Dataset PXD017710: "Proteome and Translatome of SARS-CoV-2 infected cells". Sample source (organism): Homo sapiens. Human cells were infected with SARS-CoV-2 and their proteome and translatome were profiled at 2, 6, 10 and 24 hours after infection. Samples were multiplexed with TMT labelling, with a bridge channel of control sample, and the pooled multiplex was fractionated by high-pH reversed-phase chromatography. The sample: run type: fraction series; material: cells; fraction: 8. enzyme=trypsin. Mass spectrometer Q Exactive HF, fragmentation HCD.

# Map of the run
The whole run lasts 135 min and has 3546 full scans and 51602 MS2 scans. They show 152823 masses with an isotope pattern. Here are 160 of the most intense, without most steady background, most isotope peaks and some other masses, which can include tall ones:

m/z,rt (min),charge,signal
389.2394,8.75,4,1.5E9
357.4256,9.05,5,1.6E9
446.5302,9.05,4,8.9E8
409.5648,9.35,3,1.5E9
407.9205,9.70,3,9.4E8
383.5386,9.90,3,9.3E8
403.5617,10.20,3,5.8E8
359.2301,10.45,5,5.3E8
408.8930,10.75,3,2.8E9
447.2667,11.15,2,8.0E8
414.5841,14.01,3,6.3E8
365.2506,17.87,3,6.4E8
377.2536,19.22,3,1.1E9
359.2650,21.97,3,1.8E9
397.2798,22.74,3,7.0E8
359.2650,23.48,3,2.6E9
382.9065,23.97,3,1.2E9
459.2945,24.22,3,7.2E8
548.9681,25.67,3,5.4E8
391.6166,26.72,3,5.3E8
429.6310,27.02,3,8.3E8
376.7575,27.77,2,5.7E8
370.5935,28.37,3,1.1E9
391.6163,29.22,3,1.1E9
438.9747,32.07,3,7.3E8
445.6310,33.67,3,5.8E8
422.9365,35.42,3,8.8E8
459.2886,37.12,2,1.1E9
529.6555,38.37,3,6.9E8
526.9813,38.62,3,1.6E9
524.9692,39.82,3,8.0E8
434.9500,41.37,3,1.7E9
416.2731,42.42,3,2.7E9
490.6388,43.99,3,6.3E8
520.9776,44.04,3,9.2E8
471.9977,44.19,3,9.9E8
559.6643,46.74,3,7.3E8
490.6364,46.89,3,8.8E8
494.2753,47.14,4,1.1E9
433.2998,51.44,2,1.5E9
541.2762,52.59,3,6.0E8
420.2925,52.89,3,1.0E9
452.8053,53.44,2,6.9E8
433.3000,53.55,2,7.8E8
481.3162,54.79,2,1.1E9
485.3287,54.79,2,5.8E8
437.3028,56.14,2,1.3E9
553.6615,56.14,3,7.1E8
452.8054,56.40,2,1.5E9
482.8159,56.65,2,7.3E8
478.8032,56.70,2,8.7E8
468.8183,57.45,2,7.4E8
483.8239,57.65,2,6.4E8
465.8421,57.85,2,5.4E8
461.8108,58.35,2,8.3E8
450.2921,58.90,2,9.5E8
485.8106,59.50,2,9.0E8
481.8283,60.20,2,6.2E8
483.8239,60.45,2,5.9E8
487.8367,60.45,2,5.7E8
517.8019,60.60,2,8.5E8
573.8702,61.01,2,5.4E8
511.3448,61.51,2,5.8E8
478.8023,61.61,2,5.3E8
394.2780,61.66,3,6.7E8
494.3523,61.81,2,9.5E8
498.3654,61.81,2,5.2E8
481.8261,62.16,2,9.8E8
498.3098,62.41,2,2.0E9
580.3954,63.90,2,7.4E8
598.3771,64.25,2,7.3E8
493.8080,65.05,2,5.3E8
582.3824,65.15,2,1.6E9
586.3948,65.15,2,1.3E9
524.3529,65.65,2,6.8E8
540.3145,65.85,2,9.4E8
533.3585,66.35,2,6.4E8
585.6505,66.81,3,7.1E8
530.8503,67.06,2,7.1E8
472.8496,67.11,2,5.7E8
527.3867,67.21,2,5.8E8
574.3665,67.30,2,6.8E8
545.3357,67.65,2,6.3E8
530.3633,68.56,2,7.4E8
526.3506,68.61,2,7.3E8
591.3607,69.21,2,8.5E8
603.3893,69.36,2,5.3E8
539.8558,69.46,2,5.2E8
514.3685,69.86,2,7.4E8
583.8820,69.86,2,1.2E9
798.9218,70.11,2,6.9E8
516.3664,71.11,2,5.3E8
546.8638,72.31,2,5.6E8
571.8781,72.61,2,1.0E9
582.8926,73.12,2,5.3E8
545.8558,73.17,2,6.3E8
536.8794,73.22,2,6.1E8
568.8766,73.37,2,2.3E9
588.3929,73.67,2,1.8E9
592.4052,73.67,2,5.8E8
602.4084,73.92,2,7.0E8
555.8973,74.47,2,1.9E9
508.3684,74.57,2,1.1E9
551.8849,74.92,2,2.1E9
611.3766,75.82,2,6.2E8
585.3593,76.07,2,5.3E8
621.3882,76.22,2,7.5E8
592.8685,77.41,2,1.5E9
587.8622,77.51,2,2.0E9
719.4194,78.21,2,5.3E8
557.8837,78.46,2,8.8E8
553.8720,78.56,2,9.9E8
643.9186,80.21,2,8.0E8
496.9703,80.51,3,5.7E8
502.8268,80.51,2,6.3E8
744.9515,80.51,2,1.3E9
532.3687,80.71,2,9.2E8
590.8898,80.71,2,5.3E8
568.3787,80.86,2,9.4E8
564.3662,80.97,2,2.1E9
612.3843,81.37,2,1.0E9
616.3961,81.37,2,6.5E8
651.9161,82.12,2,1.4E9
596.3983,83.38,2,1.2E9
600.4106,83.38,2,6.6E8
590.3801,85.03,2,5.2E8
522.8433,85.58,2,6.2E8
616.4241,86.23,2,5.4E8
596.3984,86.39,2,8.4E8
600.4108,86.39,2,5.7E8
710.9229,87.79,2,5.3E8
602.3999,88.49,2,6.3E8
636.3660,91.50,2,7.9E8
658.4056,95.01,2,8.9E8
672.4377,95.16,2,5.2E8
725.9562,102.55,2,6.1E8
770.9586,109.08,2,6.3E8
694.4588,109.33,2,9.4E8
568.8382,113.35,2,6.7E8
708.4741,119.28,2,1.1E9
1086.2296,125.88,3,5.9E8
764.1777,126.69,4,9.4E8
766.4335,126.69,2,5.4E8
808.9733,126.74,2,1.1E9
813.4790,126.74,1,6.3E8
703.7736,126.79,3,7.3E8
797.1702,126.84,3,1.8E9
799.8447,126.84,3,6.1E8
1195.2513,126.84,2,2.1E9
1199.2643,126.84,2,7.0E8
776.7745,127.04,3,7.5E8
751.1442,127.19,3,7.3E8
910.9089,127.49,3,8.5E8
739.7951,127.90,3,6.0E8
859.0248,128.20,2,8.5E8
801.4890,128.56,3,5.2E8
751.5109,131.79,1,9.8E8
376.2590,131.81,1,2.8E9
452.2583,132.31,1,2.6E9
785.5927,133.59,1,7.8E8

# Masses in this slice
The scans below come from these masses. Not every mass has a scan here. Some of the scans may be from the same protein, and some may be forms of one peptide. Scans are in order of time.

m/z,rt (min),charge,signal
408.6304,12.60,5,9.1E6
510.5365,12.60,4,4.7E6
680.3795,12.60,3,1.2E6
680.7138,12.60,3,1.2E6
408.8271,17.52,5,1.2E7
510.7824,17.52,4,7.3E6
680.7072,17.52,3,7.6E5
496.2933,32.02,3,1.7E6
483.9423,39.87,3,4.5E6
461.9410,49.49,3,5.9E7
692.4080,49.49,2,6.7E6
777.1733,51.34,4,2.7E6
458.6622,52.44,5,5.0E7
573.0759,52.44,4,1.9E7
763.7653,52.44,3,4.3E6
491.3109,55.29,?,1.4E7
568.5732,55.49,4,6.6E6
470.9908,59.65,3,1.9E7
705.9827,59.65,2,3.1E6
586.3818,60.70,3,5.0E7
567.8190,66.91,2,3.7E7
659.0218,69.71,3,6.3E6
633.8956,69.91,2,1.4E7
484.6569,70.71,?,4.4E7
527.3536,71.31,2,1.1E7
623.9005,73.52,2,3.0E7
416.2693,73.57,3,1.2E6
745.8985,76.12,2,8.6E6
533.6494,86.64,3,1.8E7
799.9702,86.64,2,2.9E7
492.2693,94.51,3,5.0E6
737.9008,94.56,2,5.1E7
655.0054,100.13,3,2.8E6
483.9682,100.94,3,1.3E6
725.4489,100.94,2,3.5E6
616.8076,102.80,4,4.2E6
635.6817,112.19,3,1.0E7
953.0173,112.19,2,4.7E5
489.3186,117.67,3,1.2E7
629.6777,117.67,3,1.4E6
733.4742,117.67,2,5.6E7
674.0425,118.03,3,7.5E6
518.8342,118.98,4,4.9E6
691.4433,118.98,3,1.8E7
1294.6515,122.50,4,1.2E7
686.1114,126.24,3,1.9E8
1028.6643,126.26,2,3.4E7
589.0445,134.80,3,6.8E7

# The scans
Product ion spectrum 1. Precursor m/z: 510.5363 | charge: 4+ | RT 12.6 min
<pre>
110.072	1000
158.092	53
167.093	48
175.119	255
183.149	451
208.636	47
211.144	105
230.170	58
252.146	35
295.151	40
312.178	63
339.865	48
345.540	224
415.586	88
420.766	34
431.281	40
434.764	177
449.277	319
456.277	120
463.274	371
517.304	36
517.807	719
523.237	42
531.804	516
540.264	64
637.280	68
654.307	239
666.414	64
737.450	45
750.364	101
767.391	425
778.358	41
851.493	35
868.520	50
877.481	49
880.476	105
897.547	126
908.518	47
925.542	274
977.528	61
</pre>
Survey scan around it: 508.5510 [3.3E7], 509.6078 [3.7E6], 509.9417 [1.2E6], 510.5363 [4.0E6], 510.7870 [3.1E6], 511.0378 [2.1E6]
Fragment matches: 110.072: Imm-H | 531.804: b(8)^2+ | 183.149: PL-CO internal | 767.391: y(6) | 463.274: b(7)^2+ | 925.542: b(7) | 175.119: y(1) | 654.307: y(5) | 434.764: b(6)^2+ | 897.547: a(7) | 456.277: b(2)-NH3 | 880.476: y(7) | 211.144: PL internal | 750.364: y(6)-NH3 | 637.280: y(5)-NH3 | 540.264: y(4) | 666.414: b(4)-NH3 | 312.178: y(2) | 977.528: y(8) | 230.170: cleaved tag | 158.092: y(1)-NH3 | 868.520: b(6) | 908.518: b(7)-NH3 | 737.450: b(5)-NH3 | 523.237: y(4)-NH3 | 295.151: y(2)-NH3 | 851.493: b(6)-NH3
Suggested sequence: (+229.16)-SRPLANGHPILNNNHR (near certain)

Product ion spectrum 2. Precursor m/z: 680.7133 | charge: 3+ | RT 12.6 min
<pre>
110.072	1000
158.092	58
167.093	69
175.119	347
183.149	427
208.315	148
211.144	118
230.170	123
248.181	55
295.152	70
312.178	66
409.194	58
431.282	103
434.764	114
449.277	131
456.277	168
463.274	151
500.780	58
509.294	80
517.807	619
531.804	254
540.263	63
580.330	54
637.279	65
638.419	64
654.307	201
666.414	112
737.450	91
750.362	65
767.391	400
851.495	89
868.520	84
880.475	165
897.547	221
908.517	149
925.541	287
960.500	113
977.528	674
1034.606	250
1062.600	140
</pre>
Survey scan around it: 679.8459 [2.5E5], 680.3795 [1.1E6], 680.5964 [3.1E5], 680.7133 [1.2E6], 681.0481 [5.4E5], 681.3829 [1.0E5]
Fragment matches: 110.072: Imm-H | 977.528: y(8) | 183.149: PL-CO internal | 767.391: y(6) | 175.119: y(1) | 925.541: b(7) | 531.804: b(8)^2+ | 1034.606: a(8) | 897.547: a(7) | 654.307: y(5) | 456.277: b(2)-NH3 | 880.475: y(7) | 463.274: b(7)^2+ | 908.517: b(7)-NH3 | 1062.600: b(8) | 230.170: cleaved tag | 211.144: PL internal | 434.764: b(6)^2+ | 960.500: y(8)-NH3 | 666.414: b(4)-NH3 | 737.450: b(5)-NH3 | 851.495: b(6)-NH3 | 868.520: b(6) | 295.152: y(2)-NH3 | 312.178: y(2) | 637.279: y(5)-NH3 | 750.362: y(6)-NH3 | 540.263: y(4) | 409.194: y(3)-NH3 | 158.092: y(1)-NH3 | 580.330: b(9)^2+
Suggested sequence: (+229.16)-SRPLANGHPILNNNHR at M+1 (near certain)

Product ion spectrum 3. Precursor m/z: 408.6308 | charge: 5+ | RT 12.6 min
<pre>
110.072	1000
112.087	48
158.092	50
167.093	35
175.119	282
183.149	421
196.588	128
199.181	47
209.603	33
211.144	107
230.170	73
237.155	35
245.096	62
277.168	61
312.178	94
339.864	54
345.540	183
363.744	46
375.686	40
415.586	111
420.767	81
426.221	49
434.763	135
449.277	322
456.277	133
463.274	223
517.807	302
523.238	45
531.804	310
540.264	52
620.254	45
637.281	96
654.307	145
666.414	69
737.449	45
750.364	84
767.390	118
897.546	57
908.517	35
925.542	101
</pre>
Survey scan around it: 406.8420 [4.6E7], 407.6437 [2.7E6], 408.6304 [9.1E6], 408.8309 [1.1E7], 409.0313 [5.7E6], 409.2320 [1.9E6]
The same neutral mass as scan 1, at another charge and at about the same time. Shared peaks include scan 1's b(7), b(7)^2+, b(8)^2+, y(1), y(2), y(4), y(5) and y(6).
Fragment matches: 110.072: Imm-H | 183.149: PL-CO internal | 531.804: b(8)^2+ | 175.119: y(1) | 463.274: b(7)^2+ | 654.307: y(5) | 434.763: b(6)^2+ | 456.277: b(2)-NH3 | 767.390: y(6) | 211.144: PL internal | 925.542: b(7) | 637.281: y(5)-NH3 | 312.178: y(2) | 750.364: y(6)-NH3 | 230.170: cleaved tag | 666.414: b(4)-NH3 | 277.168: b(3)-NH3^2+ | 897.546: a(7) | 540.264: y(4) | 158.092: y(1)-NH3 | 426.221: y(3) | 112.087: Imm-R-NH3 | 737.449: b(5)-NH3 | 523.238: y(4)-NH3 | 375.686: y(6)-NH3^2+ | 237.155: b(2)^2+ | 908.517: b(7)-NH3
Suggested sequence: (+229.16)-SRPLANGHPILNNNHR (near certain)

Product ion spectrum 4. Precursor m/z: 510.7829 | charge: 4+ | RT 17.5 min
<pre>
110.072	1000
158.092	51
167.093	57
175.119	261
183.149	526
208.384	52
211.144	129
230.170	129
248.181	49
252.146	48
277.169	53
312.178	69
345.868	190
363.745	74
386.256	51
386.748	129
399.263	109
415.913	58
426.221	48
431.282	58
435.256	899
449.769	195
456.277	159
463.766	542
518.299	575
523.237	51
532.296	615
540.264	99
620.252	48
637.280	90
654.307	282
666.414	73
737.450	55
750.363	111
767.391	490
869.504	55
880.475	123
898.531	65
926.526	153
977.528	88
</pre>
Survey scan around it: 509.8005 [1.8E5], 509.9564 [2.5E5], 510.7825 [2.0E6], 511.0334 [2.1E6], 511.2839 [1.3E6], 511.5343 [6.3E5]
Relative to scan 3, the neutral mass is about 0.98 Da heavier. Shared peaks include scan 3's y(1), y(2), y(3), y(4), y(5) and y(6). Shifted by that mass, divided by the ion's charge: scan 3's b(6)^2+ to 435.256, b(7) to 926.526, b(7)^2+ to 463.766, b(8)^2+ to 532.296.
Fragment matches: 110.072: Imm-H | 435.256: b(6)^2+ | 532.296: b(8)^2+ | 463.766: b(7)^2+ | 183.149: PL-CO internal | 767.391: y(6) | 654.307: y(5) | 175.119: y(1) | 456.277: b(2)-NH3 | 926.526: b(7) | 211.144: PL internal | 230.170: cleaved tag | 880.475: y(7) | 750.363: y(6)-NH3 | 540.264: y(4) | 637.280: y(5)-NH3 | 977.528: y(8) | 666.414: b(4)-NH3 | 312.178: y(2) | 898.531: a(7) | 737.450: b(5)-NH3 | 869.504: b(6) | 277.169: b(3)-NH3^2+ | 158.092: y(1)-NH3 | 523.237: y(4)-NH3 | 426.221: y(3)
Suggested sequence: (+229.16)-SRPLAN(+0.98)GHPILNNNHR (very likely)

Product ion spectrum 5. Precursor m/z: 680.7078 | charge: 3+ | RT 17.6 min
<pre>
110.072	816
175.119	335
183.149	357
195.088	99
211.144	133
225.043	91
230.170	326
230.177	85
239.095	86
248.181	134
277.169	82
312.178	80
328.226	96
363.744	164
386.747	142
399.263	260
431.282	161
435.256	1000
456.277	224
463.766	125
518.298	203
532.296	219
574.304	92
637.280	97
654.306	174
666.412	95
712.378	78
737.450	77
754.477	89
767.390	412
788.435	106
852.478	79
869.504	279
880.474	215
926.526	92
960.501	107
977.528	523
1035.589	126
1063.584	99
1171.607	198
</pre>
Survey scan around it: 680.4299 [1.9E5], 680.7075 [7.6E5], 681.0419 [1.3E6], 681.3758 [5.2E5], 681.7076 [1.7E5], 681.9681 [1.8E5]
Same neutral mass as scan 4, at another charge and at about the same time. The peaks in common include scan 4's b(7)^2+, b(8)^2+, y(1), y(2), y(5), y(6), y(7) and y(8).
Fragment matches: 435.256: b(6)^2+ | 110.072: Imm-H | 977.528: y(8) | 767.390: y(6) | 183.149: PL-CO internal | 175.119: y(1) | 230.170: cleaved tag | 869.504: b(6) | 456.277: b(2)-NH3 | 532.296: b(8)^2+ | 880.474: y(7) | 1171.607: y(10) | 654.306: y(5) | 211.144: PL internal | 1035.589: a(8) | 463.766: b(7)^2+ | 960.501: y(8)-NH3 | 1063.584: b(8) | 195.088: GH internal | 637.280: y(5)-NH3 | 666.412: b(4)-NH3 | 926.526: b(7) | 754.477: b(5) | 277.169: b(3)-NH3^2+ | 312.178: y(2) | 852.478: b(6)-NH3 | 737.450: b(5)-NH3
Suggested sequence: (+229.16)-SRPLAN(+0.98)GHPILNNNHR (near certain)

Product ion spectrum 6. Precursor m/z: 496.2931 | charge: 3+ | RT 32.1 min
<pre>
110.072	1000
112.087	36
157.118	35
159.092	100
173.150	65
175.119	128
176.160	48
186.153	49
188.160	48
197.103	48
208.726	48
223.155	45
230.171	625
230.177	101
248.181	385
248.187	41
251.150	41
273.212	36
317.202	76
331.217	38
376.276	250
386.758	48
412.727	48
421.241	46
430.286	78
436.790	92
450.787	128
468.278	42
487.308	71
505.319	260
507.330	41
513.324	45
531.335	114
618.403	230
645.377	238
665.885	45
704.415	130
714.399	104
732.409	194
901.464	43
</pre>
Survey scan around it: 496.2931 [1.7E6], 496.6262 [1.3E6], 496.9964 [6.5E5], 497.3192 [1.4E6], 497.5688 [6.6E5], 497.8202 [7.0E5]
Fragment matches: 110.072: Imm-H | 230.171: cleaved tag | 505.319: y(2) | 376.276: y(1) | 645.377: b(4) | 618.403: y(3) | 732.409: b(5) | 704.415: a(5) | 531.335: b(3) | 714.399: b(5)-H2O | 430.286: b(2) | 317.202: b(1) | 487.308: y(2)-H2O | 513.324: b(3)-H2O | 223.155: HL-CO internal | 251.150: HL internal
Suggested sequence: (+229.16)-SLTNSHLEK(+229.16) (near certain)

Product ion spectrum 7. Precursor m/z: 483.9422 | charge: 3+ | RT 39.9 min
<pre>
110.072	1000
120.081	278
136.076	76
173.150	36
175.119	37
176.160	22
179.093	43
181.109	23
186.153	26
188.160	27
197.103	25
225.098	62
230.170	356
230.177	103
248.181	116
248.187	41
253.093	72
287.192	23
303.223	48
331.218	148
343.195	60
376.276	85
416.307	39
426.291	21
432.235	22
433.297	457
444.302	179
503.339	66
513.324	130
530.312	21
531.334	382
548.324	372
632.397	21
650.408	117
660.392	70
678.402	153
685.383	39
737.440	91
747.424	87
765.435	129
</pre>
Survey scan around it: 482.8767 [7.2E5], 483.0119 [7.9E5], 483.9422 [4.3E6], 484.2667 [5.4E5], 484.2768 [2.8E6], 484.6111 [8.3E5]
Fragment matches: 110.072: Imm-H | 433.297: y(2) | 531.334: b(3) | 548.324: y(3) | 230.170: cleaved tag | 120.081: Imm-F | 444.302: b(2) | 678.402: b(4) | 331.218: b(1) | 513.324: b(3)-H2O | 765.435: b(5) | 650.408: a(4) | 737.440: a(5) | 747.424: b(5)-H2O | 376.276: y(1) | 253.093: HD internal | 660.392: b(4)-H2O | 503.339: a(3) | 225.098: SH internal | 343.195: y(4)^2+ | 303.223: a(1) | 416.307: a(2) | 685.383: y(4) | 197.103: SH-CO internal | 426.291: b(2)-H2O | 530.312: y(3)-H2O
Suggested sequence: (+229.16)-TLSFSHDGK(+229.16) (near certain)

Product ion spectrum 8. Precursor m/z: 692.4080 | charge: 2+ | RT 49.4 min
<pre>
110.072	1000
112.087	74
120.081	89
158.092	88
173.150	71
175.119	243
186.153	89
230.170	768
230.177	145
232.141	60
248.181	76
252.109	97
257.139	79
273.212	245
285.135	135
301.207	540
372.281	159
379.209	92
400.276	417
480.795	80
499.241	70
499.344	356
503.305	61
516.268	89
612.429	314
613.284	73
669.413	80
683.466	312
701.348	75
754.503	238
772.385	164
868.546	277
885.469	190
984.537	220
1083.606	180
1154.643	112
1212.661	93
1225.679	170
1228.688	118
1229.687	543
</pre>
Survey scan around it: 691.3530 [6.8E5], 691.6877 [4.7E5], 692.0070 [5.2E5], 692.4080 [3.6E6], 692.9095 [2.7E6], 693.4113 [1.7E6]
Fragment matches: 110.072: Imm-H | 230.170: cleaved tag | 301.207: b(1) | 400.276: b(2) | 499.344: b(3) | 612.429: b(4) | 683.466: b(5) | 868.546: b(7) | 273.212: a(1) | 175.119: y(1) | 754.503: b(6) | 984.537: y(9) | 885.469: y(8) | 1083.606: y(10) | 772.385: y(7) | 372.281: a(2) | 285.135: HF internal | 252.109: NH internal | 379.209: y(3) | 516.268: y(4) | 120.081: Imm-F | 158.092: y(1)-NH3 | 257.139: HF-CO internal | 701.348: y(6) | 112.087: Imm-R-NH3 | 613.284: y(5)-NH3 | 499.241: y(4)-NH3 | 503.305: b(8)^2+ | 232.141: y(2)
Suggested sequence: (+229.16)-AVVLAANHFGR (near certain)

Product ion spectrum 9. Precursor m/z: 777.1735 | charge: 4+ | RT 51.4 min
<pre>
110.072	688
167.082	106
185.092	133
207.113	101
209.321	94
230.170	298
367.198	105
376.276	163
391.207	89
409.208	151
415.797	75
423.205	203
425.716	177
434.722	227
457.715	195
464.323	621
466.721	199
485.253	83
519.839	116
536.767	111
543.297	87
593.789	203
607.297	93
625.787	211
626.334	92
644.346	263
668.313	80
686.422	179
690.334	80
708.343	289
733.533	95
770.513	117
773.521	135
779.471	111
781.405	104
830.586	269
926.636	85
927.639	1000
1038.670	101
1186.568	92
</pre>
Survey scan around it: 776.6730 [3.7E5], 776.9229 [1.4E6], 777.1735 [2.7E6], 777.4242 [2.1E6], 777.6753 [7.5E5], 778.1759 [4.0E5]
Fragment matches: 927.639: y(4) | 110.072: Imm-H | 464.323: y(4)^2+ | 230.170: cleaved tag | 708.343: b(4) | 830.586: y(3) | 644.346: b(4)-CH4SO | 625.787: b(9)^2+ | 423.205: b(5)^2+ | 466.721: b(6)^2+ | 457.715: b(6)-H2O^2+ | 686.422: y(8)^2+ | 376.276: y(1) | 185.092: PS internal | 519.839: y(5)-NH3^2+ | 779.471: y(10)^2+ | 167.082: PS-H2O internal | 781.405: b(5)-CH4SO | 1038.670: y(5)-NH3 | 733.533: y(2) | 607.297: b(3) | 1186.568: b(20)^2+ | 543.297: b(3)-CH4SO | 690.334: b(4)-H2O | 415.797: y(3)^2+
Suggested sequence: (+229.16)-M(+15.99)ETTHSFGNPSISVSTQQPPK(+229.16)K(+229.16) at M+1 (near certain)

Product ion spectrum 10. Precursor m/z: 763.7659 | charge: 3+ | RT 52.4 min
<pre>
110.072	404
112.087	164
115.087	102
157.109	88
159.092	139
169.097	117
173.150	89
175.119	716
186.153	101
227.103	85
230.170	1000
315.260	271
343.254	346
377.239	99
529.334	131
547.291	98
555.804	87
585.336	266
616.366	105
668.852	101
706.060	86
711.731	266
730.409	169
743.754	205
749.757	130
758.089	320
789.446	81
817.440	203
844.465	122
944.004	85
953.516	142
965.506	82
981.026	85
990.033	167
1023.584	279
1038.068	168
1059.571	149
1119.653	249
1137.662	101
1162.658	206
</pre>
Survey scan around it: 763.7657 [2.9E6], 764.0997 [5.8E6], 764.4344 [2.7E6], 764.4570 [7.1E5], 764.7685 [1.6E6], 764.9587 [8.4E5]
Fragment matches: 230.170: cleaved tag | 175.119: y(1) | 110.072: Imm-H | 343.254: b(1) | 758.089: precursor-NH3^3+ | 315.260: a(1) | 585.336: y(5) | 1162.658: y(10)-NH3 | 817.440: b(5) | 730.409: b(4) | 112.087: Imm-R-NH3 | 159.092: Imm-W | 529.334: b(2) | 844.465: b(12)-NH3^2+ | 169.097: PA internal | 616.366: b(3) | 668.852: b(9)^2+ | 547.291: b(7)-NH3^2+ | 157.109: y(1)-H2O | 555.804: b(7)^2+ | 227.103: PE internal | 965.506: y(16)-NH3^2+ | 789.446: a(5)
Suggested sequence: (+229.16)-LWSNSHRPELVRPALER (near certain)

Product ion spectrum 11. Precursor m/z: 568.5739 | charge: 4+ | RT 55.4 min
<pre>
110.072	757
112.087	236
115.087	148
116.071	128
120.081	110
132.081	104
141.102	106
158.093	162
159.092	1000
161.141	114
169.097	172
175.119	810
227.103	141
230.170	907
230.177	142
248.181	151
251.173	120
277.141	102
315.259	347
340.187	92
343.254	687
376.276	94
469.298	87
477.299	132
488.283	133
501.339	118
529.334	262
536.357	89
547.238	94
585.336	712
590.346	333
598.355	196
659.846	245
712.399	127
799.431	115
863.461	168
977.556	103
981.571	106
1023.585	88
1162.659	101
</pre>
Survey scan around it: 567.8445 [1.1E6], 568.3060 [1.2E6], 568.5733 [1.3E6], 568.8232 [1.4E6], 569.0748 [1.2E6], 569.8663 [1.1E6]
Compared with scan 10, this peptide measures about 18.01 Da lighter. The peaks in common include that scan's b(1), b(2), y(1) and y(5). Moved by the same mass, divided by the ion's charge: that scan's b(3) to 598.355, b(4) to 712.399, b(5) to 799.431, b(9)^2+ to 659.846.
Fragment matches: 159.092: Imm-W | 230.170: cleaved tag | 175.119: y(1) | 110.072: Imm-H | 585.336: y(5) | 343.254: b(1) | 315.259: a(1) | 590.346: y(10)^2+ | 529.334: b(2) | 659.846: b(9)^2+ | 112.087: Imm-R-NH3 | 598.355: b(3) | 169.097: PA internal | 863.461: y(15)-NH3^2+ | 158.093: y(1)-NH3 | 227.103: PE internal | 488.283: y(4) | 477.299: y(8)^2+ | 712.399: b(4) | 501.339: a(2) | 799.431: b(5) | 141.102: PA-CO internal | 1162.659: y(10)-NH3 | 340.187: PEL internal
Suggested sequence: (+229.16)-LWS(-18.01)NSHRPELVRPALER (likely) or (+229.16)-LWSNS(-18.01)HRPELVRPALER (long shot)
Too few site-determining ions to place the modification firmly.

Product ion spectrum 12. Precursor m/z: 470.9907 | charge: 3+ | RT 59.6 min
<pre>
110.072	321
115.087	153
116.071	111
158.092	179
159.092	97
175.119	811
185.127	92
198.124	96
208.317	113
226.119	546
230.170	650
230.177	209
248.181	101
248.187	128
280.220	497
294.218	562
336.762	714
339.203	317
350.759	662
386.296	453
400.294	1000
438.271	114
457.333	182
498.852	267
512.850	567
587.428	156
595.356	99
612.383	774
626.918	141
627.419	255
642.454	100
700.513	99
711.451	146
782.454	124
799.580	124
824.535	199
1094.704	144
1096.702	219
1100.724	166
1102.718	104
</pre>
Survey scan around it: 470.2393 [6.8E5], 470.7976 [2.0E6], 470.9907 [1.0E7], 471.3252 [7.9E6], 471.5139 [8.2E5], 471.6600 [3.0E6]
Fragment matches: 400.294: b(3)^2+ | 175.119: y(1) | 612.383: y(5) | 350.759: b(2)^2+ | 230.170: cleaved tag | 512.850: b(5)^2+ | 294.218: b(1)^2+ | 226.119: PQ internal | 339.203: PQL internal | 824.535: y(7) | 158.092: y(1)-NH3 | 587.428: b(1) | 711.451: y(6) | 799.580: b(3) | 438.271: LVPQ internal | 700.513: b(2) | 595.356: y(5)-NH3 | 198.124: PQ-CO internal
Suggested sequence: (+229.16)-K(+229.16)LVPQLVR (near certain)

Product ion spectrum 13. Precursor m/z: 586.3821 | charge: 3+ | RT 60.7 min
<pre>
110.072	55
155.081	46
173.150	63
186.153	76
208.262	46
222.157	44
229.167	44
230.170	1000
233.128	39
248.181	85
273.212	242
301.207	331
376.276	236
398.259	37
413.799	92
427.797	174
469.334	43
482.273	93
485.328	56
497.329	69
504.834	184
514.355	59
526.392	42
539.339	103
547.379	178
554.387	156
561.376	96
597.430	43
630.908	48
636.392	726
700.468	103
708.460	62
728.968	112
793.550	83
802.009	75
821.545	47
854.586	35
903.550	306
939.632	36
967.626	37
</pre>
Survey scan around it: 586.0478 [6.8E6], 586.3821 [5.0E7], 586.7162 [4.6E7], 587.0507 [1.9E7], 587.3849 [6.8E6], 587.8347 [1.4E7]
Fragment matches: 230.170: cleaved tag | 636.392: y(3) | 301.207: b(1) | 903.550: y(6) | 273.212: a(1) | 376.276: y(1) | 504.834: b(6)^2+ | 427.797: b(4)^2+ | 554.387: PVK(+229.16) internal | 728.968: y(9)^2+ | 539.339: y(2) | 561.376: b(7)^2+ | 497.329: b(3) | 708.460: PVK(+229.16)PG internal | 630.908: y(7)^2+ | 821.545: PVK(+229.16)PGI internal | 155.081: PG internal | 469.334: a(3) | 398.259: b(2) | 854.586: b(4)
Suggested sequence: (+229.16)-APVK(+229.16)PGIPYK(+229.16) (near certain)

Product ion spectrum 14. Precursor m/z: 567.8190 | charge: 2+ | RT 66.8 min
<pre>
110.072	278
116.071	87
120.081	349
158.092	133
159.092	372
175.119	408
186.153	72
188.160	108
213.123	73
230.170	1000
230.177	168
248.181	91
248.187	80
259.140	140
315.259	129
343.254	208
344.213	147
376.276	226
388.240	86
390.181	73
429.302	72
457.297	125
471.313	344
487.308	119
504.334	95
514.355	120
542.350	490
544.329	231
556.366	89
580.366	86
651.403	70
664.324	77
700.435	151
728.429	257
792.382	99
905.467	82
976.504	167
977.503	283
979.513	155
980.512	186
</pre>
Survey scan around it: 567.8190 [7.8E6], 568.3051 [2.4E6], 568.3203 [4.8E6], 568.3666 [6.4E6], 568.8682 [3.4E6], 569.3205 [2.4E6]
Fragment matches: 230.170: cleaved tag | 542.350: b(3) | 175.119: y(1) | 159.092: Imm-W | 471.313: b(2) | 728.429: b(4) | 343.254: b(1) | 700.435: a(4) | 259.140: y(2)-NH3 | 158.092: y(1)-NH3 | 315.259: a(1) | 514.355: a(3) | 792.382: y(6) | 664.324: y(5) | 390.181: y(3)-NH3
Suggested sequence: (+229.16)-LQAWMTR (near certain)

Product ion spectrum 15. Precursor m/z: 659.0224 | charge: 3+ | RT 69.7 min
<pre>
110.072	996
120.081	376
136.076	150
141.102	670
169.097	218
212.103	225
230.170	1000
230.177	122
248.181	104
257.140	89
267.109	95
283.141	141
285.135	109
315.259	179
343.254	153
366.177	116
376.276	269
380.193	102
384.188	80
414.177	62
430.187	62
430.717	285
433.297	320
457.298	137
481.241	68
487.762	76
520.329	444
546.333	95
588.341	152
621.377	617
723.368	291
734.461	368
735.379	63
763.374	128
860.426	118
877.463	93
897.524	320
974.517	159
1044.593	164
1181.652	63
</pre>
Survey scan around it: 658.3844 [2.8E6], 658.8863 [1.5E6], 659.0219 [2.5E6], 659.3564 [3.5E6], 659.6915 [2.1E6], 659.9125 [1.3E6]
Fragment matches: 230.170: cleaved tag | 110.072: Imm-H | 141.102: a(2) | 621.377: y(4) | 520.329: y(3) | 120.081: Imm-F | 734.461: y(5) | 433.297: y(2) | 897.524: y(6) | 376.276: y(1) | 212.103: PN internal | 169.097: b(2) | 1044.593: y(7) | 136.076: Imm-Y | 283.141: PNA internal | 763.374: b(14)-NH3^2+ | 285.135: HF internal | 380.193: b(4) | 267.109: EH internal | 257.140: HF-CO internal | 384.188: PNAT internal | 481.241: TLEH internal | 1181.652: y(8) | 414.177: EHF internal
Suggested sequence: APPNATLEHFYLTSGK(+229.16) (near certain)

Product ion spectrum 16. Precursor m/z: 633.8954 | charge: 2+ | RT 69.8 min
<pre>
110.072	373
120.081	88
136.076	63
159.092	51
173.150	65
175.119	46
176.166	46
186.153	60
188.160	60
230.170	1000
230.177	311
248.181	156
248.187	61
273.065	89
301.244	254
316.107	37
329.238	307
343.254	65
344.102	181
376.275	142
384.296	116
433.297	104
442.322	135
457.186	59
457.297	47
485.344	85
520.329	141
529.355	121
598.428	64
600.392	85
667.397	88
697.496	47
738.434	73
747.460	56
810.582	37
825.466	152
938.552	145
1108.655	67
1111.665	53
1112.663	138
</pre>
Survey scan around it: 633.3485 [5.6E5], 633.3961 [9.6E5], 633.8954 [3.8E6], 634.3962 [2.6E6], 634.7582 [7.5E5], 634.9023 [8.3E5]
Fragment matches: 230.170: cleaved tag | 329.238: b(1) | 301.244: a(1) | 825.466: y(6) | 938.552: y(7) | 376.275: y(1) | 520.329: y(3) | 442.322: b(2) | 529.355: b(3) | 433.297: y(2) | 120.081: Imm-F | 667.397: y(4) | 600.392: b(4) | 738.434: y(5) | 747.460: b(5)
Suggested sequence: (+229.16)-VISAFSGK(+229.16) (near certain)

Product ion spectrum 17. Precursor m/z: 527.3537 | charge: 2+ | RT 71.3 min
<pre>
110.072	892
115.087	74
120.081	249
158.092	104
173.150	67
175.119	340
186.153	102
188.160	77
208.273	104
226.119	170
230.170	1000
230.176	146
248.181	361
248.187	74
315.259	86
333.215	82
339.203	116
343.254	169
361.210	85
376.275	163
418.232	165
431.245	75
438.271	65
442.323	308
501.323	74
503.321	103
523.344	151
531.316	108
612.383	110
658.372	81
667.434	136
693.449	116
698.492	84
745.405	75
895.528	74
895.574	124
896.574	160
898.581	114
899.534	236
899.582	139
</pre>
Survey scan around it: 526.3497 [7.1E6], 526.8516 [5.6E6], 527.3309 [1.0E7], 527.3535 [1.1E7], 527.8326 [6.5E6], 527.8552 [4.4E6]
Against scan 12, this peptide measures about 357.26 Da lighter. Shared peaks include scan 12's y(1) and y(5). Shifted by that mass: that scan's b(2) to 343.254 (b(1) here), b(3) to 442.323 (b(2) here).
Fragment matches: 230.170: cleaved tag | 175.119: y(1) | 442.323: b(2) | 343.254: b(1) | 667.434: b(4) | 612.383: y(5) | 158.092: y(1)-NH3 | 315.259: a(1)
Suggested sequence: (+229.16)-LVPQLVR (very likely)
Likely also present: (+229.16)-SGGLGGSHALLLLR, charge 3, m/z 527.32; its peaks: 431.245: b(3) | 658.372: b(6) | 698.492: y(6) | 745.405: b(7)

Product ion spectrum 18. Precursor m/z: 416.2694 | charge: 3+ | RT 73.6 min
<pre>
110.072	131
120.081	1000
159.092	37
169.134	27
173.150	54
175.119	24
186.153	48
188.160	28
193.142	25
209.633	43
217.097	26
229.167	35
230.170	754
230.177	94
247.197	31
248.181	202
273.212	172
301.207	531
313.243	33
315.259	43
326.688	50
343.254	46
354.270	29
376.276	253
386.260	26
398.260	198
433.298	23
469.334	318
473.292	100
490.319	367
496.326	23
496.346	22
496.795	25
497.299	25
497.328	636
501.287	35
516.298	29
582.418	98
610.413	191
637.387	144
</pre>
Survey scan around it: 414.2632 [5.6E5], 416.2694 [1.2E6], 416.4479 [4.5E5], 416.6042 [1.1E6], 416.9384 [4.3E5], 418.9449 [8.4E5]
Fragment matches: 120.081: Imm-F | 230.170: cleaved tag | 497.328: b(3) | 301.207: b(1) | 490.319: y(2) | 469.334: a(3) | 376.276: y(1) | 398.260: b(2) | 610.413: b(4) | 273.212: a(1) | 637.387: y(3) | 473.292: y(2)-NH3 | 582.418: a(4)
Suggested sequence: (+229.16)-APVLFNK(+229.16) (near certain)

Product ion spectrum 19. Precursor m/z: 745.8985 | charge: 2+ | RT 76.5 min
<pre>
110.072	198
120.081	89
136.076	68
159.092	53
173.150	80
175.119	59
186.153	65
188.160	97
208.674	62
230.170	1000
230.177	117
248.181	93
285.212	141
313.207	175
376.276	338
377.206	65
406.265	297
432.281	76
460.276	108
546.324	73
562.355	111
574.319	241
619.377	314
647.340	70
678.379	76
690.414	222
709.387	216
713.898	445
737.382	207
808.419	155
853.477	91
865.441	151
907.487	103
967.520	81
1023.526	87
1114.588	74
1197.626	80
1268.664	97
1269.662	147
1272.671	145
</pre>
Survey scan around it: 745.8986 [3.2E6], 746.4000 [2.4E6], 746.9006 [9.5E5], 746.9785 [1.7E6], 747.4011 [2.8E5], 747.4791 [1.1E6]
Fragment matches: 230.170: cleaved tag | 713.898: precursor-CH4SO^2+ | 376.276: y(1) | 619.377: y(3) | 574.319: b(3)-CH4SO | 690.414: y(4) | 737.382: precursor-NH3^2+ | 808.419: b(5)-CH4SO | 865.441: b(6)-CH4SO | 562.355: y(2) | 460.276: b(2)-CH4SO | 853.477: y(5) | 120.081: Imm-F | 967.520: y(6) | 1114.588: y(7) | 136.076: Imm-Y | 377.206: b(1) | 159.092: Imm-W
Suggested sequence: (+229.16)-M(+15.99)FNYAGWK(+229.16) (near certain)

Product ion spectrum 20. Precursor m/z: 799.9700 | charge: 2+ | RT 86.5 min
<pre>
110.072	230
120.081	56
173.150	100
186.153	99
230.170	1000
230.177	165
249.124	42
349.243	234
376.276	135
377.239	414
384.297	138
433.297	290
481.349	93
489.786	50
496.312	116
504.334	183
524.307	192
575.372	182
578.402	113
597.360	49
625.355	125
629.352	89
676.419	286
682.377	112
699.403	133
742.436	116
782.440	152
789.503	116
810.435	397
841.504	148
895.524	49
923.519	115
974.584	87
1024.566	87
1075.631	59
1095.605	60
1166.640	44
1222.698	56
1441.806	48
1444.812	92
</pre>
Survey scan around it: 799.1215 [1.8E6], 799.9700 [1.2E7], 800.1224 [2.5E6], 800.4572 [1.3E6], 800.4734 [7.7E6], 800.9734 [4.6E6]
Fragment matches: 230.170: cleaved tag | 377.239: b(1) | 810.435: b(5) | 433.297: y(2) | 676.419: y(5) | 349.243: a(1) | 524.307: b(2) | 504.334: y(3) | 575.372: y(4) | 782.440: a(5) | 376.276: y(1) | 625.355: b(3) | 496.312: a(2) | 789.503: y(6) | 923.519: b(6) | 682.377: b(4) | 1024.566: b(7) | 974.584: y(8) | 1095.605: b(8) | 1075.631: y(9) | 120.081: Imm-F | 1222.698: y(10) | 597.360: a(3) | 895.524: a(6) | 1166.640: b(9) | 249.124: FT internal
Suggested sequence: (+229.16)-FFTGQITAAGK(+229.16) (near certain)

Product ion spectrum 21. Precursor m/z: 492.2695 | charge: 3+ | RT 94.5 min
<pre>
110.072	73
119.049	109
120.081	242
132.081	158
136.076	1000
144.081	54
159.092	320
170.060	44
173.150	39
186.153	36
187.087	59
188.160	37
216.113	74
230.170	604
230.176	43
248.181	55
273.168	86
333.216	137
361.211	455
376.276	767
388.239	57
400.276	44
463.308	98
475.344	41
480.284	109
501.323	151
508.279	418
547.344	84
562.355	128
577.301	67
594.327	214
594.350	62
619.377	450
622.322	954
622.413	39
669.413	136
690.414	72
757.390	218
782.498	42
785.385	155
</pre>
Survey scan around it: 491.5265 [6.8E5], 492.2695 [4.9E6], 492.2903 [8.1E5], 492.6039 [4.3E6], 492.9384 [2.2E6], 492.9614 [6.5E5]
Relative to scan 19, the neutral mass is about 16.00 Da lighter. Recurring here: that scan's y(1), y(2), y(3) and y(4). Shifted by that mass: that scan's b(1) to 361.211.
Fragment matches: 136.076: Imm-Y | 622.322: b(3) | 376.276: y(1) | 230.170: cleaved tag | 361.211: b(1) | 619.377: y(3) | 508.279: b(2) | 159.092: Imm-W | 120.081: Imm-F | 757.390: a(4) | 594.327: a(3) | 785.385: b(4) | 333.216: a(1) | 562.355: y(2) | 480.284: a(2) | 273.168: y(2)-NH3^2+ | 690.414: y(4)
Suggested sequence: (+229.16)-MFNYAGWK(+229.16) (near certain)

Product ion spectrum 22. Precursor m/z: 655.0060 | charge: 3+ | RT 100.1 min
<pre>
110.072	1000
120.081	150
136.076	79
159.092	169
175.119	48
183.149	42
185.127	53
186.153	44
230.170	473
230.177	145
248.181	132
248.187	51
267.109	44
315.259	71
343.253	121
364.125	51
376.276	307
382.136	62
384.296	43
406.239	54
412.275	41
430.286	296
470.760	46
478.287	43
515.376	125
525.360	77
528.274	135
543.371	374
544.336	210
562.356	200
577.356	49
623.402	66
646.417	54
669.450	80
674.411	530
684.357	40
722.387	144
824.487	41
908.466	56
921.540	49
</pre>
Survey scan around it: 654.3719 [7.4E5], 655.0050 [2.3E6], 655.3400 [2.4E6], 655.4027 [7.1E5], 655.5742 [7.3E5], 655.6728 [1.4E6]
Fragment matches: 110.072: Imm-H | 674.411: b(4) | 230.170: cleaved tag | 543.371: b(3) | 376.276: y(1) | 430.286: b(2) | 562.356: y(2) | 159.092: Imm-W | 722.387: y(3) | 528.274: b(7)^2+ | 515.376: a(3) | 343.253: b(1) | 525.360: b(3)-H2O | 315.259: a(1) | 382.136: HED internal | 908.466: y(4) | 646.417: a(4) | 406.239: b(5)^2+ | 364.125: HED-H2O internal | 470.760: b(6)^2+ | 267.109: HE internal | 412.275: b(2)-H2O
Suggested sequence: (+229.16)-ISIMHEDWC(+57.02)WK(+229.16) (near certain)

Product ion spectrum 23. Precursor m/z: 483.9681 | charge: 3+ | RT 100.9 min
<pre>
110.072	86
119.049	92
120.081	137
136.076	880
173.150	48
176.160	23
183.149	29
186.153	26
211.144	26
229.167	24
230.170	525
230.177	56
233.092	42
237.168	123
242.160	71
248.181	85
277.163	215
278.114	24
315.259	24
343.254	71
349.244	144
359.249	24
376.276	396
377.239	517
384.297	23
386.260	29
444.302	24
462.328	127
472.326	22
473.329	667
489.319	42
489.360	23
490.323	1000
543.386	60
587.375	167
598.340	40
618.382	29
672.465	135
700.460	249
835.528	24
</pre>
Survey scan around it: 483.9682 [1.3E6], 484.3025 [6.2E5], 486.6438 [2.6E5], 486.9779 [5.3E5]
Fragment matches: 490.323: b(2) | 136.076: Imm-Y | 473.329: y(2) | 230.170: cleaved tag | 377.239: b(1) | 376.276: y(1) | 700.460: b(4) | 587.375: b(3) | 349.244: a(1) | 120.081: Imm-F | 672.465: a(4) | 462.328: a(2) | 237.168: y(2)^2+ | 183.149: LP-CO internal | 211.144: LP internal | 359.249: y(1)-NH3 | 278.114: YN internal
Suggested sequence: (+229.16)-FLPIYNPK(+229.16) (near certain)

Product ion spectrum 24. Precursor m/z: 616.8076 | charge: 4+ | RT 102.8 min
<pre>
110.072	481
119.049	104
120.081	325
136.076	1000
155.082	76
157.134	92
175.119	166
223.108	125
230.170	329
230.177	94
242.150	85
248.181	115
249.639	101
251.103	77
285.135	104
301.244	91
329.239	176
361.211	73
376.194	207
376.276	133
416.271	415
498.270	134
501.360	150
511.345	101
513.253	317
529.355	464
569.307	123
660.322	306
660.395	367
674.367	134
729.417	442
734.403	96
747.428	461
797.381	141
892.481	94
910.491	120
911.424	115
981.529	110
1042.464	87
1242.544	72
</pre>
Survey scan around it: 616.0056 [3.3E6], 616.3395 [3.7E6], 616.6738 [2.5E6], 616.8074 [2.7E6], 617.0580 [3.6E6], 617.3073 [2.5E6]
Fragment matches: 136.076: Imm-Y | 110.072: Imm-H | 529.355: b(3) | 747.428: b(5) | 729.417: b(5)-H2O | 416.271: b(2) | 660.395: b(4) | 230.170: cleaved tag | 120.081: Imm-F | 513.253: y(4) | 660.322: y(5) | 376.194: y(3) | 329.239: b(1) | 175.119: y(1) | 501.360: a(3) | 797.381: y(6) | 223.108: SY-CO internal | 910.491: b(6) | 911.424: y(7) | 981.529: b(7) | 285.135: HF internal | 511.345: b(3)-H2O | 892.481: b(6)-H2O | 301.244: a(1) | 1042.464: y(8) | 242.150: LQ internal | 251.103: SY internal | 1242.544: y(10)
Suggested sequence: (+229.16)-VSIMSYALQAEMNHFHSNR (near certain)

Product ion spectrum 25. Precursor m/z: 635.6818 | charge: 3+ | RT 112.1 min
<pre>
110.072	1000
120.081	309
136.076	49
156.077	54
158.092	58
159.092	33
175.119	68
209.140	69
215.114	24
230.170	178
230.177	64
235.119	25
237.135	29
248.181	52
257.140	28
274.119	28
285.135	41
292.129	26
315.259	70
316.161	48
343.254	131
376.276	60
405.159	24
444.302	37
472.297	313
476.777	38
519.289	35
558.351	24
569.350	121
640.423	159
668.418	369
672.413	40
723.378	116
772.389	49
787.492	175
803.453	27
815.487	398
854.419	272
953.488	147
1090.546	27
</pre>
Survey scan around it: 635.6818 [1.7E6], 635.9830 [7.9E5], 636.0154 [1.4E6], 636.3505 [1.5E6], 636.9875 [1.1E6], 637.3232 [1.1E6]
Fragment matches: 110.072: Imm-H | 815.487: b(5) | 668.418: b(4) | 472.297: b(2) | 120.081: Imm-F | 854.419: y(8) | 230.170: cleaved tag | 787.492: a(5) | 640.423: a(4) | 953.488: y(9) | 343.254: b(1) | 569.350: b(3) | 723.378: y(7) | 315.259: a(1) | 209.140: HV-CO internal | 175.119: y(1) | 158.092: y(1)-NH3 | 316.161: y(3)-NH3 | 285.135: FH internal | 476.777: b(6)^2+ | 444.302: a(2) | 519.289: y(5) | 237.135: HV internal | 274.119: GFS-H2O internal | 257.140: FH-CO internal | 1090.546: y(10) | 292.129: GFS internal | 215.114: y(2)-NH3
Suggested sequence: (+229.16)-IEPVFHVMGFSVTGR (near certain)

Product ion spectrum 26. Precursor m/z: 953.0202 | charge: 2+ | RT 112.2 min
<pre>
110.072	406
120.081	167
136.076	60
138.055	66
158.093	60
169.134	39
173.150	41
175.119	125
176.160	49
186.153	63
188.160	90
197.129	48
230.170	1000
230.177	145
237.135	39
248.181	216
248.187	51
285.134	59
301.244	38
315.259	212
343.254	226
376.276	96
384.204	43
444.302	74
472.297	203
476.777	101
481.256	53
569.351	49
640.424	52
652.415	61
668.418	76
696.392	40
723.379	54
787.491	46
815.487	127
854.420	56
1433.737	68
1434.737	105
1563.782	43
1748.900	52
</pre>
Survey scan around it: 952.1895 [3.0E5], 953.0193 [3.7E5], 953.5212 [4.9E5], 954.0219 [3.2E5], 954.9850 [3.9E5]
Same neutral mass as scan 25, in a different charge state and at about the same time. Recurring here: that scan's b(1), b(2), b(3), b(4), b(5), y(1), y(7) and y(8).
Fragment matches: 230.170: cleaved tag | 110.072: Imm-H | 343.254: b(1) | 315.259: a(1) | 472.297: b(2) | 120.081: Imm-F | 815.487: b(5) | 175.119: y(1) | 1434.737: y(13) iso1 | 668.418: b(4) | 444.302: a(2) | 1433.737: y(13) | 158.093: y(1)-NH3 | 285.134: FH internal | 854.420: y(8) | 723.379: y(7) | 481.256: PVFH internal | 640.424: a(4) | 569.351: b(3) | 197.129: PV internal | 787.491: a(5) | 384.204: VFH internal | 237.135: HV internal | 169.134: PV-CO internal
Suggested sequence: (+229.16)-IEPVFHVMGFSVTGR (near certain)

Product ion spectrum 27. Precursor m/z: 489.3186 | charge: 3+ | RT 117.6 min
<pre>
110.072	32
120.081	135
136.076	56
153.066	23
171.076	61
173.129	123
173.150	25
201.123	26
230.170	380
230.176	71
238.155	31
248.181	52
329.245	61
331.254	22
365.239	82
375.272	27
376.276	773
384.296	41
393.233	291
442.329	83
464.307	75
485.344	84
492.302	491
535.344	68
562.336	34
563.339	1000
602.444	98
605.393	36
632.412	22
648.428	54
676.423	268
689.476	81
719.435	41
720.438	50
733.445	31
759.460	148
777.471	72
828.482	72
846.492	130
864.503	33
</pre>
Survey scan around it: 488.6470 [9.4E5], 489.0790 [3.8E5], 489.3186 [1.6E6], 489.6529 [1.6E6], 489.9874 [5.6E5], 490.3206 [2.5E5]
Fragment matches: 563.339: b(3) | 376.276: y(1) | 492.302: b(2) | 230.170: cleaved tag | 393.233: b(1) | 676.423: b(4) | 759.460: b(5)-H2O | 846.492: b(6)-H2O | 173.129: SL-CO internal | 602.444: y(3) | 365.239: a(1) | 689.476: y(4) | 464.307: a(2) | 777.471: b(5) | 535.344: a(3) | 136.076: Imm-Y | 648.428: a(4) | 864.503: b(6) | 201.123: SL internal
Suggested sequence: (+229.16)-YVALTSLLK(+229.16) (near certain)

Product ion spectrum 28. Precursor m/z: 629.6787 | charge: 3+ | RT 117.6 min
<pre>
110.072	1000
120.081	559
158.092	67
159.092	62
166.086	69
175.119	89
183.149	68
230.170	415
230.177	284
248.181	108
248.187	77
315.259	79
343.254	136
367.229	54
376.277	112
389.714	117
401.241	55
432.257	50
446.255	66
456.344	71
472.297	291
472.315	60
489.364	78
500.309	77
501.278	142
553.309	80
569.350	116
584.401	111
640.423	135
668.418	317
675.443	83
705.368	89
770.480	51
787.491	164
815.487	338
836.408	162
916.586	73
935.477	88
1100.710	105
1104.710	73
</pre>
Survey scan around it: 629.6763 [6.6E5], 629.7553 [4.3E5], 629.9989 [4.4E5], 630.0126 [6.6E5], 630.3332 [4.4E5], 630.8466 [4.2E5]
Relative to scan 25, the neutral mass is about 18.01 Da lighter. Recurring here: scan 25's b(1), b(2), b(3), b(4), b(5) and y(1). Shifted by that mass: that scan's y(5) to 501.278, y(7) to 705.368, y(8) to 836.408, y(9) to 935.477.
Fragment matches: 110.072: Imm-H | 120.081: Imm-F | 230.170: cleaved tag | 815.487: b(5) | 668.418: b(4) | 472.297: b(2) | 787.491: a(5) | 836.408: y(8) | 501.278: y(5) | 343.254: b(1) | 640.423: a(4) | 569.350: b(3) | 175.119: y(1) | 705.368: y(7) | 935.477: y(9) | 315.259: a(1) | 158.092: y(1)-NH3 | 432.257: y(4)
Suggested sequence: (+229.16)-IEPVFHVMGFS(-18.01)VTGR (very likely)

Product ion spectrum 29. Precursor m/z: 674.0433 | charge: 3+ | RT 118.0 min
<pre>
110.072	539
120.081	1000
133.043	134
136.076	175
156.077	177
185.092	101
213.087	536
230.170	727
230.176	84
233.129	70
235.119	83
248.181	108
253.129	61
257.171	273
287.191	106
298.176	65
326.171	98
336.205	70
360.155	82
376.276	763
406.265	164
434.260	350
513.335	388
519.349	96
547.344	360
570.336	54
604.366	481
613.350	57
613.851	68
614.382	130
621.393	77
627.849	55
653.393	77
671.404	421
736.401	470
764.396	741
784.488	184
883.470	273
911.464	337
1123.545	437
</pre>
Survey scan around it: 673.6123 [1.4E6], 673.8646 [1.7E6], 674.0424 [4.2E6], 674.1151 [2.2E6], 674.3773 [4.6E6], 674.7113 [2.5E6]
Fragment matches: 120.081: Imm-F | 376.276: y(1) | 764.396: b(5) | 230.170: cleaved tag | 110.072: Imm-H | 213.087: PD internal | 604.366: b(4) | 736.401: a(5) | 1123.545: b(8) | 671.404: y(4) | 513.335: y(2) | 547.344: b(3) | 434.260: b(2) | 911.464: b(6) | 257.171: y(2)^2+ | 883.470: a(6) | 784.488: y(5) | 406.265: a(2) | 133.043: Imm-C(cam) | 614.382: y(3) | 287.191: b(1) | 185.092: PD-CO internal | 326.171: PDI internal | 519.349: a(3) | 360.155: FPD internal | 653.393: y(4)-H2O | 336.205: y(4)^2+
Suggested sequence: (+229.16)-GFLGC(+57.02)FPDIIGTHK(+229.16) (near certain)

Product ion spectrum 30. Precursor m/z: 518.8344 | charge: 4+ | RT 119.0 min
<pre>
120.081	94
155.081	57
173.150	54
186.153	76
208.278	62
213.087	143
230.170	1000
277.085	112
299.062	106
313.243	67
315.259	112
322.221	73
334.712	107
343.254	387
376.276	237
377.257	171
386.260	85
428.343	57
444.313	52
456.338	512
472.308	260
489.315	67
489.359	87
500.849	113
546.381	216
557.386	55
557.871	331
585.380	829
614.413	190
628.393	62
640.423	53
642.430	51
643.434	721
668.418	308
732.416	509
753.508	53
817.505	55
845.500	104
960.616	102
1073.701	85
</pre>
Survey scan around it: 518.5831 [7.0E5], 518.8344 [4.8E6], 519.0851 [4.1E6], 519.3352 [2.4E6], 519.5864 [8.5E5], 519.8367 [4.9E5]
Fragment matches: 230.170: cleaved tag | 585.380: b(3) | 643.434: y(4) | 456.338: b(2) | 732.416: b(4) | 343.254: b(1) | 557.871: y(6)^2+ | 668.418: b(4)-CH4SO | 472.308: NK(+229.16) internal | 376.276: y(1) | 546.381: y(3) | 614.413: y(7)^2+ | 500.849: y(5)^2+ | 315.259: a(1) | 277.085: EM(+15.99) internal | 845.500: b(5) | 489.359: y(2) | 322.221: y(4)^2+ | 428.343: a(2) | 155.081: PG internal | 817.505: a(5) | 557.386: a(3) | 444.313: NK(+229.16)-CO internal
Suggested sequence: (+229.16)-LLEM(+15.99)ILNK(+229.16)PGLK(+229.16) (near certain)

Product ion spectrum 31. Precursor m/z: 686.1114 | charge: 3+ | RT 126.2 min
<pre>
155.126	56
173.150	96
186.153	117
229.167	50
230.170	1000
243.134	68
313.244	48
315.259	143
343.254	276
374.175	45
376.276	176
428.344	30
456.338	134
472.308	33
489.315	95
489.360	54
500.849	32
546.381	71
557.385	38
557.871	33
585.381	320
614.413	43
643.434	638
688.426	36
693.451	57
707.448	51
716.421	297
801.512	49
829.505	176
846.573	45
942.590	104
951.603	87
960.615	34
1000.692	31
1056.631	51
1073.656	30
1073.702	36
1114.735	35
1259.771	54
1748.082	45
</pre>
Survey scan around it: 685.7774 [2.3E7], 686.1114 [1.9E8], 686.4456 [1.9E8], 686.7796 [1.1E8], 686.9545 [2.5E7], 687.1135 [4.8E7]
Against scan 30, this peptide measures about 16.00 Da lighter. Recurring here: scan 30's b(3), y(1), y(2), y(3), y(4), y(5)^2+, y(6)^2+ and y(7)^2+. Shifted by that mass: that scan's b(4) to 716.421, b(5) to 829.505.
Fragment matches: 230.170: cleaved tag | 643.434: y(4) | 585.381: b(3) | 716.421: b(4) | 343.254: b(1) | 376.276: y(1) | 829.505: b(5) | 315.259: a(1) | 456.338: b(2) | 942.590: b(6) | 546.381: y(3) | 243.134: LE internal | 489.360: y(2) | 707.448: b(8)^2+ | 1056.631: b(7) | 801.512: a(5) | 374.175: LEM internal | 614.413: y(7)^2+ | 557.385: a(3) | 688.426: a(4) | 1114.735: y(6) | 557.871: y(6)^2+ | 472.308: NK(+229.16) internal | 500.849: y(5)^2+ | 1000.692: y(5) | 428.344: a(2)
Suggested sequence: (+229.16)-LLEMILNK(+229.16)PGLK(+229.16) (near certain)

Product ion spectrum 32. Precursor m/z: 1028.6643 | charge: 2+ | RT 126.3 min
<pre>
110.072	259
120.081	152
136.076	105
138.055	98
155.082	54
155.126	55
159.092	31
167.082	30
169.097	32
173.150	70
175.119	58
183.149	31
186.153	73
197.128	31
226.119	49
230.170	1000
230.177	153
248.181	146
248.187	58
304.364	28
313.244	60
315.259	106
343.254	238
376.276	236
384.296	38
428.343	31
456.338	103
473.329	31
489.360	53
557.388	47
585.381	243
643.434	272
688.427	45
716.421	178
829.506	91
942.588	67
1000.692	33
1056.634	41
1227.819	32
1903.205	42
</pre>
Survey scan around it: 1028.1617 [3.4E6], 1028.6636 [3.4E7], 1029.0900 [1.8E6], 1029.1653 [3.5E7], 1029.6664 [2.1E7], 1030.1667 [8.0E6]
The same neutral mass as scan 31, at another charge and at about the same time. Shared peaks include that scan's b(4), b(5), b(6), b(7), y(1), y(2), y(4) and y(5).
Fragment matches: 230.170: cleaved tag | 643.434: y(4) | 585.381: b(3) | 343.254: b(1) | 376.276: y(1) | 716.421: b(4) | 315.259: a(1) | 456.338: b(2) | 829.506: b(5) | 942.588: b(6) | 489.360: y(2) | 557.388: a(3) | 688.427: a(4) | 1056.634: b(7) | 1000.692: y(5) | 1227.819: y(7) | 428.343: a(2)
Suggested sequence: (+229.16)-LLEMILNK(+229.16)PGLK(+229.16) (near certain)

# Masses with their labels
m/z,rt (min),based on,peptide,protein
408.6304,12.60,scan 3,(+229.16)-SRPLANGHPILNNNHR,CERS2
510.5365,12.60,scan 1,(+229.16)-SRPLANGHPILNNNHR,CERS2
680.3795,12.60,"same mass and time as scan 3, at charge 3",(+229.16)-SRPLANGHPILNNNHR,CERS2
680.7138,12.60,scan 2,(+229.16)-SRPLANGHPILNNNHR at M+1,CERS2
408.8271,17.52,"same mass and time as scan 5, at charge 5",(+229.16)-SRPLAN(+0.98)GHPILNNNHR,CERS2
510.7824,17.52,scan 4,(+229.16)-SRPLAN(+0.98)GHPILNNNHR,CERS2
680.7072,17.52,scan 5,(+229.16)-SRPLAN(+0.98)GHPILNNNHR,CERS2
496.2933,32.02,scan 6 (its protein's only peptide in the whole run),(+229.16)-SLTNSHLEK(+229.16),SLC38A1 (rests on one peptide)
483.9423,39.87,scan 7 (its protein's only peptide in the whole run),(+229.16)-TLSFSHDGK(+229.16),THOC3 (rests on one peptide)
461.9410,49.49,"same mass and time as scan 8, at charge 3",(+229.16)-AVVLAANHFGR,NNT
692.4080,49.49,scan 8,(+229.16)-AVVLAANHFGR,NNT
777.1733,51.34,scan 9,(+229.16)-M(+15.99)ETTHSFGNPSISVSTQQPPK(+229.16)K(+229.16) at M+1,LPP
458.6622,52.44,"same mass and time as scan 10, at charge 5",(+229.16)-LWSNSHRPELVRPALER,AKR1C2
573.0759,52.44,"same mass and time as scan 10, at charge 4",(+229.16)-LWSNSHRPELVRPALER,AKR1C2
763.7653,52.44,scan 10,(+229.16)-LWSNSHRPELVRPALER,AKR1C2
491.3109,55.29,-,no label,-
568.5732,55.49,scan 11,(+229.16)-LWS(-18.01)NSHRPELVRPALER (site uncertain),AKR1C2
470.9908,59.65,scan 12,(+229.16)-K(+229.16)LVPQLVR,AP1G1
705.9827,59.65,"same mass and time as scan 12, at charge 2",(+229.16)-K(+229.16)LVPQLVR,AP1G1
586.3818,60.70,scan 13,(+229.16)-APVK(+229.16)PGIPYK(+229.16),NNT
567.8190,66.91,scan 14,(+229.16)-LQAWMTR,SNX9
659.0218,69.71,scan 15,APPNATLEHFYLTSGK(+229.16),CERS2
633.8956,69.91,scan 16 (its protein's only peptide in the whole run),(+229.16)-VISAFSGK(+229.16),HERC2 (rests on one peptide)
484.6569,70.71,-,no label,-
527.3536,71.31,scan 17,(+229.16)-LVPQLVR,AP1G1
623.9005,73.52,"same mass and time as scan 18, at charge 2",(+229.16)-APVLFNK(+229.16),NNT
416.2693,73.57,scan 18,(+229.16)-APVLFNK(+229.16),NNT
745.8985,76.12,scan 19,(+229.16)-M(+15.99)FNYAGWK(+229.16),CERS2
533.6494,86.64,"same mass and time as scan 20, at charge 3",(+229.16)-FFTGQITAAGK(+229.16),NNT
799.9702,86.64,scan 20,(+229.16)-FFTGQITAAGK(+229.16),NNT
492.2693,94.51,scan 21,(+229.16)-MFNYAGWK(+229.16),CERS2
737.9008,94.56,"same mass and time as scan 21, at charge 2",(+229.16)-MFNYAGWK(+229.16),CERS2
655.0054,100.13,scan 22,(+229.16)-ISIMHEDWC(+57.02)WK(+229.16),NOMO1 (or a close relative)
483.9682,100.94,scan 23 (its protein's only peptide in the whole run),(+229.16)-FLPIYNPK(+229.16),MYO9A (or a close relative) (rests on one peptide)
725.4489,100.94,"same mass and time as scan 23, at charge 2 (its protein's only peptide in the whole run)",(+229.16)-FLPIYNPK(+229.16),MYO9A (or a close relative) (rests on one peptide)
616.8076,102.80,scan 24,(+229.16)-VSIMSYALQAEMNHFHSNR,SNX9
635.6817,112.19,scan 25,(+229.16)-IEPVFHVMGFSVTGR,NOMO1 (or a close relative)
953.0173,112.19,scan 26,(+229.16)-IEPVFHVMGFSVTGR,NOMO1 (or a close relative)
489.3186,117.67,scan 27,(+229.16)-YVALTSLLK(+229.16),AP1G1
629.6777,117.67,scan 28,(+229.16)-IEPVFHVMGFS(-18.01)VTGR,NOMO1 (or a close relative)
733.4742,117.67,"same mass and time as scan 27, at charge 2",(+229.16)-YVALTSLLK(+229.16),AP1G1
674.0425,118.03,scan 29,(+229.16)-GFLGC(+57.02)FPDIIGTHK(+229.16),SNX9
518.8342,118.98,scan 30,(+229.16)-LLEM(+15.99)ILNK(+229.16)PGLK(+229.16),AKR1C2
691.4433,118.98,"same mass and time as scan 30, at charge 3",(+229.16)-LLEM(+15.99)ILNK(+229.16)PGLK(+229.16),AKR1C2
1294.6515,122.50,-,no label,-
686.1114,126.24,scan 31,(+229.16)-LLEMILNK(+229.16)PGLK(+229.16),AKR1C2
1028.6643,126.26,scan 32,(+229.16)-LLEMILNK(+229.16)PGLK(+229.16),AKR1C2
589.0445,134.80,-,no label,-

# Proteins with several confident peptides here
- Scans 1, 2, 3, 4, 5, 15, 19 and 21: 3 peptides of Ceramide synthase 2 (CERS2, Q96G23). These scans cover residues 78-93, 251-258 and 362-377 of its 380 residues.
- Scans 8, 13, 18 and 20: 4 peptides of NAD(P) transhydrogenase, mitochondrial (NNT, Q13423). These scans cover residues 46-55, 203-224 and 325-331 of its 1086 residues.
- Scans 10, 11, 30, 31 and 32: 2 peptides of Aldo-keto reductase family 1 member C2 (AKR1C2, P52895). These scans cover residues 85-101 and 172-183 of its 323 residues.
- Scans 12, 17 and 27: 3 peptides of AP-1 complex subunit gamma-1 (AP1G1, O43747). These scans cover residues 214-221 and 326-334 of its 822 residues.
- Scans 14, 24 and 29: 3 peptides of Sorting nexin-9 (SNX9, Q9Y5X1). These scans cover residues 331-337, 498-511 and 541-559 of its 595 residues.
- Scans 22, 25, 26 and 28: 2 peptides of BOS complex subunit NOMO1 (NOMO1, Q15155). These scans cover residues 320-334 and 557-567 of its 1222 residues. Each could also come from a close relative.